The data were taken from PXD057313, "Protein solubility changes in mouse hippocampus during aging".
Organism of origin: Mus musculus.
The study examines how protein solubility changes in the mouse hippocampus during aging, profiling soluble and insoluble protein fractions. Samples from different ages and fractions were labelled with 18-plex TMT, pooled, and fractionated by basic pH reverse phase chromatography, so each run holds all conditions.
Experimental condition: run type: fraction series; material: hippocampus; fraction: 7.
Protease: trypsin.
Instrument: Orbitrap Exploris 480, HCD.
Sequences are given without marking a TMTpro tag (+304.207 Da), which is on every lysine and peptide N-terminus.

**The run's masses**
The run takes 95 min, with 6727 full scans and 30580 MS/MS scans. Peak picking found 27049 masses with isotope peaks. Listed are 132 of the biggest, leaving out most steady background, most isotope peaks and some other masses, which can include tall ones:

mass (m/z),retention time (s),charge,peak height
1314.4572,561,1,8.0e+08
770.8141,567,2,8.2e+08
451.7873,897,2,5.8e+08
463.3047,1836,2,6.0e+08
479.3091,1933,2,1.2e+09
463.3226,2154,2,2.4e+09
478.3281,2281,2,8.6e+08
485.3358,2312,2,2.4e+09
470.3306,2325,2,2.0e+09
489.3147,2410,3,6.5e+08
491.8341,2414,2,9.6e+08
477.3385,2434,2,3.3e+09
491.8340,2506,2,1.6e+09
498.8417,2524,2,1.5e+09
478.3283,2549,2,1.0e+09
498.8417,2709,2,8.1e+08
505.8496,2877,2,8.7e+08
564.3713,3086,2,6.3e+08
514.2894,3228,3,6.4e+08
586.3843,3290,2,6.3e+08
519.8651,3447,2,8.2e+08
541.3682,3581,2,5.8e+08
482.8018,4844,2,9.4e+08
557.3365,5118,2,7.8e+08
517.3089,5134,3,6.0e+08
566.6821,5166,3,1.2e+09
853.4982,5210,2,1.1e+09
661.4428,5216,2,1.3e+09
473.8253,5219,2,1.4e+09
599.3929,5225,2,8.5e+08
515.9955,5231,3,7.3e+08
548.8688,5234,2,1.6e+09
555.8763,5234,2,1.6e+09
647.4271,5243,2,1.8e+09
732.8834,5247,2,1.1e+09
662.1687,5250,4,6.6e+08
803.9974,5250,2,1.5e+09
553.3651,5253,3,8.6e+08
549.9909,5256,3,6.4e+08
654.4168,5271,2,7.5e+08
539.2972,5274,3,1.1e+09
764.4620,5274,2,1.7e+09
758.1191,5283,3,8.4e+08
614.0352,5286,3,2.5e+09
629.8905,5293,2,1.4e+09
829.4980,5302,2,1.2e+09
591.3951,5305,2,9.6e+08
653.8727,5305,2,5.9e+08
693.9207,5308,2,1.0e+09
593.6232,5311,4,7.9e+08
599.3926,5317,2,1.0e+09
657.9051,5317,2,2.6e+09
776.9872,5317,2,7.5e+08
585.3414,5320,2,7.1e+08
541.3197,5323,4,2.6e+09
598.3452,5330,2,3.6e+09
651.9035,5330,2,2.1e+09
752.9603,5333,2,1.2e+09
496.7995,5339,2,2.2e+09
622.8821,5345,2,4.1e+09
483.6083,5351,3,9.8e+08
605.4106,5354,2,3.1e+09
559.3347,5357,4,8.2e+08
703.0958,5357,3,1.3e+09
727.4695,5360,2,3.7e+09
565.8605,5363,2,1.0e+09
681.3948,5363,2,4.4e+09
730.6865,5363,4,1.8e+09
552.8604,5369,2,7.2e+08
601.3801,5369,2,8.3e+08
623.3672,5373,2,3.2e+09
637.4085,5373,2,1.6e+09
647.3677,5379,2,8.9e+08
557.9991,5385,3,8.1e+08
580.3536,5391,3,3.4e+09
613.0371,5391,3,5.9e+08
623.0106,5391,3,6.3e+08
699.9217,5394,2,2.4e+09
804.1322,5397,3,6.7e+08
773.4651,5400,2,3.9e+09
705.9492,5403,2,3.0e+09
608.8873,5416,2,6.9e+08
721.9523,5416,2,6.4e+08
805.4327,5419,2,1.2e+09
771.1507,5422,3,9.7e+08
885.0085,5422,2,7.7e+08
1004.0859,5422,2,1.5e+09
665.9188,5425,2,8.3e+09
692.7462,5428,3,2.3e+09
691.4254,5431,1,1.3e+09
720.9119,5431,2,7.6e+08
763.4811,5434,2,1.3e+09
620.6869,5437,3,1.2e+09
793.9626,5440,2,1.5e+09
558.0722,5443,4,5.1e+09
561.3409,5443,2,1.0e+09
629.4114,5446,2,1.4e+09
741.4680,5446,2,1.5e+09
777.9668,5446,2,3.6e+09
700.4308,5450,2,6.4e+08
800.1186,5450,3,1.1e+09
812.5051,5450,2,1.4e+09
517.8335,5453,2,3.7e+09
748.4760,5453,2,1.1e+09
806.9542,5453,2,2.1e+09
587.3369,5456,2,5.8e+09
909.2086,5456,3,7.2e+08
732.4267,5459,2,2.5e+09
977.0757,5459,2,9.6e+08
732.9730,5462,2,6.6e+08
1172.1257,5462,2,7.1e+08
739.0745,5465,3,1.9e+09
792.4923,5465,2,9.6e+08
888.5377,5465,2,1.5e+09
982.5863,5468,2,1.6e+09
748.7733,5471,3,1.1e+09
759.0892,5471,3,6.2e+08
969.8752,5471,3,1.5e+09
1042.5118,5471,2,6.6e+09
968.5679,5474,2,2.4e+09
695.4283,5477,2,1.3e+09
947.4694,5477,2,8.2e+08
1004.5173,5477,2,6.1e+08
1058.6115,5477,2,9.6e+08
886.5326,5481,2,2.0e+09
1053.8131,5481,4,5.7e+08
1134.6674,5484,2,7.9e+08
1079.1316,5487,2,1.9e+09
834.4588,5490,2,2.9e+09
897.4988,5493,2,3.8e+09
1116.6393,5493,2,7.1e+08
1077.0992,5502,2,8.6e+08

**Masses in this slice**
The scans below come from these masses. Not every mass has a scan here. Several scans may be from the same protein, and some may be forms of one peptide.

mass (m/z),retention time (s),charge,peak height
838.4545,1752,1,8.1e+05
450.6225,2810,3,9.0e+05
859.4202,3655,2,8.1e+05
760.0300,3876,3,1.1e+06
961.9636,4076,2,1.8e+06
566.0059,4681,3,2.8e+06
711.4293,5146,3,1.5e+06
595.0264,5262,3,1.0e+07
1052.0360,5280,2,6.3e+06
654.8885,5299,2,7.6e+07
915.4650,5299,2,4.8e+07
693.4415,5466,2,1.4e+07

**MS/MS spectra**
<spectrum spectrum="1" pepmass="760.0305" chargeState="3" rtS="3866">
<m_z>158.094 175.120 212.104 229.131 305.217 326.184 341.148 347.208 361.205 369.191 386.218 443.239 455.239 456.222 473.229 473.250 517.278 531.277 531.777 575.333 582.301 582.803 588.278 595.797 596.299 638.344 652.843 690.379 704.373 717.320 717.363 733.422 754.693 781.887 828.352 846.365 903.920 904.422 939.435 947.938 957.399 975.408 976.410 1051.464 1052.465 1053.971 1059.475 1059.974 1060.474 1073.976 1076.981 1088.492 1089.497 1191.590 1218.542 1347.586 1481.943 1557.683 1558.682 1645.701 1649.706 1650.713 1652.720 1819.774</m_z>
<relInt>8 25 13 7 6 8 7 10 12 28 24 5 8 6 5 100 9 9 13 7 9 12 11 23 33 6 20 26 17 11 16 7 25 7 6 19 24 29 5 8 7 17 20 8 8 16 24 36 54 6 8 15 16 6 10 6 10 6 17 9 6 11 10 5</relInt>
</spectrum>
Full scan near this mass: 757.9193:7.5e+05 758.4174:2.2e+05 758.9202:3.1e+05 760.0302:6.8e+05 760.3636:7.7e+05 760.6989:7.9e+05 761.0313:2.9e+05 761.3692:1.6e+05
Peptide candidates:
#1 RMEPNEELEEEDSPGGR (0.99)
Source protein: UPF0696 protein C11orf68 homolog (Bles03, Q8VD62)
Fragment ions: y5 (473.250), b7 2+ isotope (596.299), y4-NH3 (369.191), y1 (175.120), y4 (386.218), b7 2+ (595.797), y9 isotope (976.410), y8 (846.365), y9 (975.408), b3-NH3 (704.373), y10 isotope (1089.497), y10 (1088.492), internal-PGG (212.104), b3 2+ (361.205), y6 (588.278), y7 (717.320), b6 2+ (531.277), y5-H2O (455.239), y1-NH3 (158.094), y9-H2O (957.399), internal-EPN (341.148), b2-NH3 (575.333), y14 (1557.683), y5-NH3 (456.222), y8-H2O (828.352), intact tag (305.217)

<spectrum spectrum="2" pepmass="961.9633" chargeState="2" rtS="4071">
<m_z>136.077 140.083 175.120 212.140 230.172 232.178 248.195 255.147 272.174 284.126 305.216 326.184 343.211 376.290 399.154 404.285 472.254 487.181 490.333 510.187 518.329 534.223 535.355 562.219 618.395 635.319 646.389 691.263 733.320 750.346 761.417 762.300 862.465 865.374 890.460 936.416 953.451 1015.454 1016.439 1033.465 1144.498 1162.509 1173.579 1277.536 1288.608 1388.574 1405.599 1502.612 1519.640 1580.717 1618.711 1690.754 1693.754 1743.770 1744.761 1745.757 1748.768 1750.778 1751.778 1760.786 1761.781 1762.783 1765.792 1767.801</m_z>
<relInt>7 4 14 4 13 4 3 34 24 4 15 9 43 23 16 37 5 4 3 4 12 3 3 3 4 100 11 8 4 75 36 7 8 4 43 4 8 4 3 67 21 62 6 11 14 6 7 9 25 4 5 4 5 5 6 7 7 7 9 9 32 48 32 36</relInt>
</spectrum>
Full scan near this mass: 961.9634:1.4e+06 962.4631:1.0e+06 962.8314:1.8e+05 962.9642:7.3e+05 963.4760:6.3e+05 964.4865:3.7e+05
Peptide candidates:
#1 VNQDEPADDYEAPR (0.99)
Source protein: Rho guanine nucleotide exchange factor 4 (Arhgef4, Q7TNR9)
Fragment ions: y5 (635.319), y6 (750.346), y9 (1033.465), y10 (1162.509), y3 (343.211), b5 (890.460), b1 (404.285), b4 (761.417), y2-NH3 (255.147), y13 (1519.640), y2 (272.174), a1 (376.290), y10-H2O (1144.498), internal-PADD (399.154), intact tag (305.216), b9 (1288.608), y1 (175.120), b2 (518.329), b3 (646.389), y11 (1277.536), y3-NH3 (326.184), y13-NH3 (1502.612), precursor-NH3 2+ (953.451), a5 (862.465), internal-PADDYE (691.263), y12 (1405.599), imm Y (136.077), b8 (1173.579), y12-NH3 (1388.574), y4 (472.254), b11 (1580.717), y7 (865.374), a3 (618.395), y6-NH3 (733.320), internal-NQDE (487.181), internal-PAD (284.126), y8 (936.416), y9-H2O (1015.454), y9-NH3 (1016.439), internal-PADDY (562.219), a2 (490.333)

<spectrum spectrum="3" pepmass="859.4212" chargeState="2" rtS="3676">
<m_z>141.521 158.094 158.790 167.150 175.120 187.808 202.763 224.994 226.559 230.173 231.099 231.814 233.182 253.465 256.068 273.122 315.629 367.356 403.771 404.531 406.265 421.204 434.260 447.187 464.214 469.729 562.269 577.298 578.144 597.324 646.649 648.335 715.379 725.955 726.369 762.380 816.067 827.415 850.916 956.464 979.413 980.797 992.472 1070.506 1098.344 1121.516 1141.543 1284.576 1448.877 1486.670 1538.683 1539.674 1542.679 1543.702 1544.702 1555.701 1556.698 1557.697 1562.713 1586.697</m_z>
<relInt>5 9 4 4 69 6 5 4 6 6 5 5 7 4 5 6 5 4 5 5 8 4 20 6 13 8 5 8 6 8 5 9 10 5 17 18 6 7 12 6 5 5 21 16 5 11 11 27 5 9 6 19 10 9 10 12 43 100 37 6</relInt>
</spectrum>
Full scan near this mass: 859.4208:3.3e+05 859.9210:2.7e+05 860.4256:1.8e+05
Peptide candidates:
#1 EYETENAISSDR (0.99)
Source protein: Serine/threonine-protein kinase Nek1 (Nek1, P51954)
Fragment ions: y1 (175.120), y11 (1284.576), y9 (992.472), b1 (434.260), y7 (762.380), b3 (726.369), b6 (1070.506), y4 (464.214), b7 (1141.543), y10 (1121.516), y6 (648.335), y1-NH3 (158.094), a1 (406.265), b2 (597.324), y5 (577.298), b4 (827.415), y4-NH3 (447.187), b5 (956.464), y2-NH3 (273.122), internal-ET (231.099)

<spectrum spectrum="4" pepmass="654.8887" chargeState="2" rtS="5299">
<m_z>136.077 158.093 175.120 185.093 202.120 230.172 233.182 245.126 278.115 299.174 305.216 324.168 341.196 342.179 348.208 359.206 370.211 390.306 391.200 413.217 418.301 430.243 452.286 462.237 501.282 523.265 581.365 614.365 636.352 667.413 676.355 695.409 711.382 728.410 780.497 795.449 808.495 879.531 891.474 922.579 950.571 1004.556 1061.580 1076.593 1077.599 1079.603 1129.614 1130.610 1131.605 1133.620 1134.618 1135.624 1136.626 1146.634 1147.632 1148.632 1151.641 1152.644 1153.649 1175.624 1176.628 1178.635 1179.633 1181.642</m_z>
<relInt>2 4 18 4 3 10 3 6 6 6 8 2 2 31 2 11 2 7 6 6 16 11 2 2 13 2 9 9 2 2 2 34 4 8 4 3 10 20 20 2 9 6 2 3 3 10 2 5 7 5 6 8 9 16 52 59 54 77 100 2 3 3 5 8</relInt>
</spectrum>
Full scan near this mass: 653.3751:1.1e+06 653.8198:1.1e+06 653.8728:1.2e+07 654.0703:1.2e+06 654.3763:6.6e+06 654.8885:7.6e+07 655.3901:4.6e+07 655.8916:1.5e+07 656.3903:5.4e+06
Peptide candidates:
#1 LYNIAAPSR (0.99)
Source protein: Lysophosphatidylserine lipase ABHD12 (Abhd12, Q99LR1)
Fragment ions: b3 (695.409), y3-NH3 (342.179), b5 (879.531), y8 (891.474), y1 (175.120), b1 (418.301), y5 (501.282), y3 (359.206), y4 (430.243), b4 (808.495), b2 (581.365), y6 (614.365), b6 (950.571), y7 (728.410), intact tag (305.216), a1 (390.306), y4-NH3 (413.217), y2-NH3 (245.126), internal-YNI (391.200), y6-NH3 2+ (299.174), y7-NH3 (711.382), y1-NH3 (158.093), a4 (780.497), imm Y (136.077), a3 (667.413), internal-YNIA (462.237), y3-H2O (341.196), a6 (922.579), internal-NIAA (370.211)

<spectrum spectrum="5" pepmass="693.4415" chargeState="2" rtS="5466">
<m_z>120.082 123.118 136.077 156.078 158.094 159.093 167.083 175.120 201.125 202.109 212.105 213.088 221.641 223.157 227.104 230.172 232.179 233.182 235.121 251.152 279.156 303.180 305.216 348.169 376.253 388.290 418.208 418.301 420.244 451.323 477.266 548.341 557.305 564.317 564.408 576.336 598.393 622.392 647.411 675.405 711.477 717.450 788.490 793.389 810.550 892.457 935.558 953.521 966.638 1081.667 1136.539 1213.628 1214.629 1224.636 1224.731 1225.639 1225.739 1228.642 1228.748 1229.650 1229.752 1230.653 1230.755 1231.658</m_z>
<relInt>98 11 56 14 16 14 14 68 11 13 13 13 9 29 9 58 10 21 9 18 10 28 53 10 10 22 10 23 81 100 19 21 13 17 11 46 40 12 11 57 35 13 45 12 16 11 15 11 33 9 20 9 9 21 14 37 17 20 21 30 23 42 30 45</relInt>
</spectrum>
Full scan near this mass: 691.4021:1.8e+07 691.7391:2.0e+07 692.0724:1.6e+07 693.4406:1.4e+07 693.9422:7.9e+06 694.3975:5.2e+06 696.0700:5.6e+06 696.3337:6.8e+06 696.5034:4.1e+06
Peptide candidates:
#1 DGVVLFK (0.99)
Source protein: Protein disulfide-isomerase (P4hb, P09103)
Fragment ions: y1 (451.323), imm F (120.082), b1 (420.244), b4 (675.405), intact tag (305.216), b3 (576.336), b5 (788.490), y2 (598.393), y3 (711.477), y6 (966.638), a3 (548.341), b2 (477.266), y4 (810.550), b6 (935.558), a4 (647.411)

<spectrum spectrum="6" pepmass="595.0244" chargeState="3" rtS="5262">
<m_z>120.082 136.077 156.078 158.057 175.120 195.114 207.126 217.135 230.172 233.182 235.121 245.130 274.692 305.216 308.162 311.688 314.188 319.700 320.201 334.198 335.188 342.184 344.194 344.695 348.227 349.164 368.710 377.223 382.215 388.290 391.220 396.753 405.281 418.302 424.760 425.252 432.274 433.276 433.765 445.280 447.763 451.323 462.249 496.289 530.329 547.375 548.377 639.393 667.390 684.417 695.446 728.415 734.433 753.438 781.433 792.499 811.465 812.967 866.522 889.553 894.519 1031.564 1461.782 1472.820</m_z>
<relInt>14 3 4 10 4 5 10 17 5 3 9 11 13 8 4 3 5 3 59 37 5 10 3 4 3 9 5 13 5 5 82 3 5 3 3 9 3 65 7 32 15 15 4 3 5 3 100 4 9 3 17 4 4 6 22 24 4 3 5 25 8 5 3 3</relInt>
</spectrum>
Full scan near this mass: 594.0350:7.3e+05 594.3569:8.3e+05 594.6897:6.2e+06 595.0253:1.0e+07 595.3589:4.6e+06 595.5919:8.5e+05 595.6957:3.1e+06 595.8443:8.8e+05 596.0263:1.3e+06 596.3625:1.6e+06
Peptide candidates:
#1 QPHNLPPFPK (0.99)
Source protein: Brefeldin A-inhibited guanine nucleotide-exchange protein 3 (Arfgef3, Q3UGY8)
Fragment ions: y2 (548.377), b4 2+ (391.220), b1 (433.276), b3 2+ (334.198), y5 2+ (445.280), y5 (889.553), y4 (792.499), b4 (781.433), y3 (695.446), internal-PF-CO (217.135), b5 2+ (447.763), y1 (451.323), imm F (120.082), y2 2+ (274.692), internal-PF (245.130), internal-PPF (342.184), internal-PH-CO (207.126), b3 (667.390), internal-PH (235.121), internal-PHN (349.164), b5 (894.519), intact tag (305.216), a4 (753.438), a1 (405.281), internal-PP (195.114), b4-H2O 2+ (382.215), a5 (866.522), b2 (530.329), a3 (639.393), internal-PHNL (462.249), b6 2+ (496.289), y3 2+ (348.227), y4 2+ (396.753)

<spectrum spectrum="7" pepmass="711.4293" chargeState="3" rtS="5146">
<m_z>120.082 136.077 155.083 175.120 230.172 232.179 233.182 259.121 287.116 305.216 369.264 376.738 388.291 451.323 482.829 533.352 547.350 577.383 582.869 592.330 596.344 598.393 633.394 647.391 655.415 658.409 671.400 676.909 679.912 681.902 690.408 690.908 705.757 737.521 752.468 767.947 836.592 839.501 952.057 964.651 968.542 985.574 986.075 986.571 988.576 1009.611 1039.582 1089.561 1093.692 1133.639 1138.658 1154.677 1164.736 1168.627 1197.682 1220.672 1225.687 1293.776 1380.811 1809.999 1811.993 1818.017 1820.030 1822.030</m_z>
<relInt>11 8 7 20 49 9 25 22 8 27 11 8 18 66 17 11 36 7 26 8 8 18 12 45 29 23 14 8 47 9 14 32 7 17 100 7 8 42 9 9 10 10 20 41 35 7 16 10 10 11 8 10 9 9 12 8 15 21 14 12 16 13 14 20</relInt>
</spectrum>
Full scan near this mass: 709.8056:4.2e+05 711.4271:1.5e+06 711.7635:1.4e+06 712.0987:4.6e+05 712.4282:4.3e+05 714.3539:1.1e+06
Peptide candidates:
#1 KVQEAESPGFK (0.99)
Source protein: Sodium-dependent phosphate transporter 2 (Slc20a2, Q80UP8)
Fragment ions: y4 (752.468), y1 (451.323), b6 2+ (647.391), y5 (839.501), b4 2+ (547.350), b7 2+ (690.908), y3 (655.415), intact tag (305.216), b5 2+ (582.869), b6 (1293.776), y2 (598.393), b1 (737.521), b3 2+ (482.829), y7 (1039.582), b7 (1380.811), imm F (120.082), b1 2+ (369.264), b4 (1093.692), y6 (968.542), y8 (1168.627), b5 (1164.736), b7-H2O 2+ (681.902), b3 (964.651), b2 (836.592), y4 2+ (376.738), b9 2+ (767.947), internal-PG (155.083), precursor-NH3 3+ (705.757)

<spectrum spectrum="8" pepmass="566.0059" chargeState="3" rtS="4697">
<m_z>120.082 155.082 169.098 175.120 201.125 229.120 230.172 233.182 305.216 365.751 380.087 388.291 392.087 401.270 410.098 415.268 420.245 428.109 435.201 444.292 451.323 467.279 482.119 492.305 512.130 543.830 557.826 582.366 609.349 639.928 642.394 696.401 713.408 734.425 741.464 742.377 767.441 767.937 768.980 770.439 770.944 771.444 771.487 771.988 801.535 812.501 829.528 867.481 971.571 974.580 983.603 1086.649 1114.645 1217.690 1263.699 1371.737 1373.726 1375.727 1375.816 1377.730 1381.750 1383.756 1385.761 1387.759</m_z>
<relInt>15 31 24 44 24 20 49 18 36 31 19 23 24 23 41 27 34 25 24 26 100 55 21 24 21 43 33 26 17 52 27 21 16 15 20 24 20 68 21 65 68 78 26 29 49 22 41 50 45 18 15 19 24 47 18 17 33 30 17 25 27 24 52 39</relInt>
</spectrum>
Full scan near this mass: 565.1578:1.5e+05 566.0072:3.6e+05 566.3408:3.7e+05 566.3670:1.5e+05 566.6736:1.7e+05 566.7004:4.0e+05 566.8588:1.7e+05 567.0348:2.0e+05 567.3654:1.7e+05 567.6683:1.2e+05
Peptide candidates:
#1 RPTVAPGMMK (0.90)
Source protein: Brefeldin A-inhibited guanine nucleotide-exchange protein 3 (Arfgef3, Q3UGY8)
Fragment ions: y1 (451.323), y5 (867.481), a5 (801.535), y9-H2O (1217.690), b5 (829.528), intact tag (305.216), b8 2+ (557.826), b3-NH3 (642.394), b5 2+ (415.268), y2 (582.366), b8 (1114.645), b7 2+ (492.305), b5-NH3 (812.501), b4-NH3 (741.464), a8 (1086.649), y9-H2O 2+ (609.349), y3 (713.408), b7 (983.603)

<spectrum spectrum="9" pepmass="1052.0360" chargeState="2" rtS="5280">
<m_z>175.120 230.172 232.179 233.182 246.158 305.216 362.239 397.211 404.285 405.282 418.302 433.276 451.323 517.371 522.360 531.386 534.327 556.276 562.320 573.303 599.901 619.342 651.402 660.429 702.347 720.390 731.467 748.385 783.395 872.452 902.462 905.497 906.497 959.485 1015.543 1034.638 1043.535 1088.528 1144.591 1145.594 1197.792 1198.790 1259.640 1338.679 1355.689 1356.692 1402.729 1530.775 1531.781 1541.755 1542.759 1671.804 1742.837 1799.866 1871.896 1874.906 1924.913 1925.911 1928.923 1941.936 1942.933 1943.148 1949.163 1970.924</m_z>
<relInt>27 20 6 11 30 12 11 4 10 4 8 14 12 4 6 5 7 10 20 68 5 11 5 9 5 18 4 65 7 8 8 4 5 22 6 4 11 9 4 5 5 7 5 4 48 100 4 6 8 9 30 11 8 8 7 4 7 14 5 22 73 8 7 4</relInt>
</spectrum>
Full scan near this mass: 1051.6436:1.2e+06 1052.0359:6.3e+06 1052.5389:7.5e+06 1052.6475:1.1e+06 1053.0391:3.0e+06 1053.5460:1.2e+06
Peptide candidates:
#1 GAEGEPGIESGLEPTEAR (0.99)
Source protein: Next to BRCA1 gene 1 protein (Nbr1, P97432)
Fragment ions: y5 (573.303), b5 (748.385), y13 (1355.689), y2 (246.158), y1 (175.120), y9 (959.485), b3 (562.320), a5 (720.390), b2 (433.276), intact tag (305.216), b1 (362.239), b4 (619.342), y5-NH3 (556.276), y10 (1088.528), y15 (1541.755), b13 isotope (1531.781), y8 (872.452), b7 (902.462), a3 (534.327), b8 (1015.543), b13 (1530.775), b9 isotope (1145.594), y6 (702.347), a2 (405.282), internal-EPGI (397.211), b9 (1144.591)

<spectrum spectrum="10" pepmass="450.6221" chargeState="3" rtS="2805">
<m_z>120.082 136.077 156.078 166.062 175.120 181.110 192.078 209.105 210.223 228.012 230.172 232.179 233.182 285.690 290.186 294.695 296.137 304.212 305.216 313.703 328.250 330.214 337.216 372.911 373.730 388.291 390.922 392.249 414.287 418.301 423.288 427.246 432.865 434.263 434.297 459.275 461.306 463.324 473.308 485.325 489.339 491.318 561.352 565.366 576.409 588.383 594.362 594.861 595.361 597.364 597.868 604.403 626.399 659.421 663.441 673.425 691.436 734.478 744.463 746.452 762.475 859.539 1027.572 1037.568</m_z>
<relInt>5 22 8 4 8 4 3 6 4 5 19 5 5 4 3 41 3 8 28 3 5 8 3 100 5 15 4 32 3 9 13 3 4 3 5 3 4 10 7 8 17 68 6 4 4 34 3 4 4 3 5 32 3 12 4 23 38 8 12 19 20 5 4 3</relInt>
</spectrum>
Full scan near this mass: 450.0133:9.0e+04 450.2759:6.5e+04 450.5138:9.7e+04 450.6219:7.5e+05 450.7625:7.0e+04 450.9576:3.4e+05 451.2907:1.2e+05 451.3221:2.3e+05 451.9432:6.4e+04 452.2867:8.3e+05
Peptide candidates:
#1 SVISAHK (0.99)
Source protein: Sacsin (Sacs, Q9JLC8)
Fragment ions: b2 (491.318), y2 2+ (294.695), b4 (691.436), y2 (588.383), b3 (604.403), b1 (392.249), intact tag (305.216), b4-H2O (673.425), b5 (762.475), y4 (746.452), b5-H2O (744.463), y3 (659.421), a2 (463.324), a5 (734.478), y3 2+ (330.214), b2-H2O (473.308), internal-AH (209.105), y4 2+ (373.730), y5 (859.539), y1-NH3 (434.297), a3 (576.409), internal-AH-CO (181.110), a4 (663.441), internal-SAH (296.137)

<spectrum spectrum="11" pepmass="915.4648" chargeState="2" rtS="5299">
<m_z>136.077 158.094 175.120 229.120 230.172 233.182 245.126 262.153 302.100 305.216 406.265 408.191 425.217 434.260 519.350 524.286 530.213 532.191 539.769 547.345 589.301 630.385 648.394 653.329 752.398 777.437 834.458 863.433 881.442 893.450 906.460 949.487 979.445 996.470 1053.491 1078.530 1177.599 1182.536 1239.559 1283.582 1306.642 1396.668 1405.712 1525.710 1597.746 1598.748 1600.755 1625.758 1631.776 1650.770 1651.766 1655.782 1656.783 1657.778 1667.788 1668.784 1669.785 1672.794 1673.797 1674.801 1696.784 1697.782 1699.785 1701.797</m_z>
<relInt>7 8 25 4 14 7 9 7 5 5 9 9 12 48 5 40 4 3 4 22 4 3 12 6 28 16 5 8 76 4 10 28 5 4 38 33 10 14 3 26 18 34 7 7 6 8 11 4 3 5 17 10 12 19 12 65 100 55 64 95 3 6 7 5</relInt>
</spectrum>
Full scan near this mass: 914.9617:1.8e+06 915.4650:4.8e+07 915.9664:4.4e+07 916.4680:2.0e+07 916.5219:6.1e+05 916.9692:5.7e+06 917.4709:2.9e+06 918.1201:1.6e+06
Peptide candidates:
#1 EITEGDEVEVYSR (0.99)
Source protein: RNA-binding protein FXR2 (Fxr2, Q9WVR4)
Fragment ions: y7 (881.442), b1 (434.260), y4 (524.286), y9 (1053.491), y12 (1396.668), b7 (1078.530), y6 (752.398), b6 (949.487), y11 (1283.582), y1 (175.120), b2 (547.345), b9 (1306.642), b4 (777.437), y10 (1182.536), b3 (648.394), y3 (425.217), b8 (1177.599), precursor-H2O 2+ (906.460), y2-NH3 (245.126), y3-NH3 (408.191), a1 (406.265), y7-H2O (863.433), y1-NH3 (158.094), b10 (1405.712), y2 (262.153), imm Y (136.077), y5 (653.329), internal-EGD (302.100), a2 (519.350), intact tag (305.216), b5 (834.458), y8-NH3 (979.445), internal-EV (229.120), y8 (996.470), b3-H2O (630.385)

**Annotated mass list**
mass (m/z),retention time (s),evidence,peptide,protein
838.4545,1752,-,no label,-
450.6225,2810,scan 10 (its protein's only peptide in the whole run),SVISAHK,Sacs (rests on one peptide)
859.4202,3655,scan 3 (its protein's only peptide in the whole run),EYETENAISSDR,Nek1 (rests on one peptide)
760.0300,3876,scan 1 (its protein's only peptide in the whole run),RMEPNEELEEEDSPGGR,Bles03 (rests on one peptide)
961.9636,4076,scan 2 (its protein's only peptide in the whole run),VNQDEPADDYEAPR,Arhgef4 (rests on one peptide)
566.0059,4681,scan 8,RPTVAPGMMK,Arfgef3
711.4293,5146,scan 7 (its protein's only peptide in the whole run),KVQEAESPGFK,Slc20a2 (rests on one peptide)
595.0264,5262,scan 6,QPHNLPPFPK,Arfgef3
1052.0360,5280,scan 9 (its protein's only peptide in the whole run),GAEGEPGIESGLEPTEAR,Nbr1 (rests on one peptide)
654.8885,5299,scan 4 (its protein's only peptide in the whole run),LYNIAAPSR,Abhd12 (rests on one peptide)
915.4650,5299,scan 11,EITEGDEVEVYSR,Fxr2
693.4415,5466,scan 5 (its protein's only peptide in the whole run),DGVVLFK,P4hb (rests on one peptide)

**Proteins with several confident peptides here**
- Scans 6 and 8: 2 peptides of Brefeldin A-inhibited guanine nucleotide-exchange protein 3 (Arfgef3, Q3UGY8). These scans cover residues 753-762 and 2027-2036 of its 2170 residues.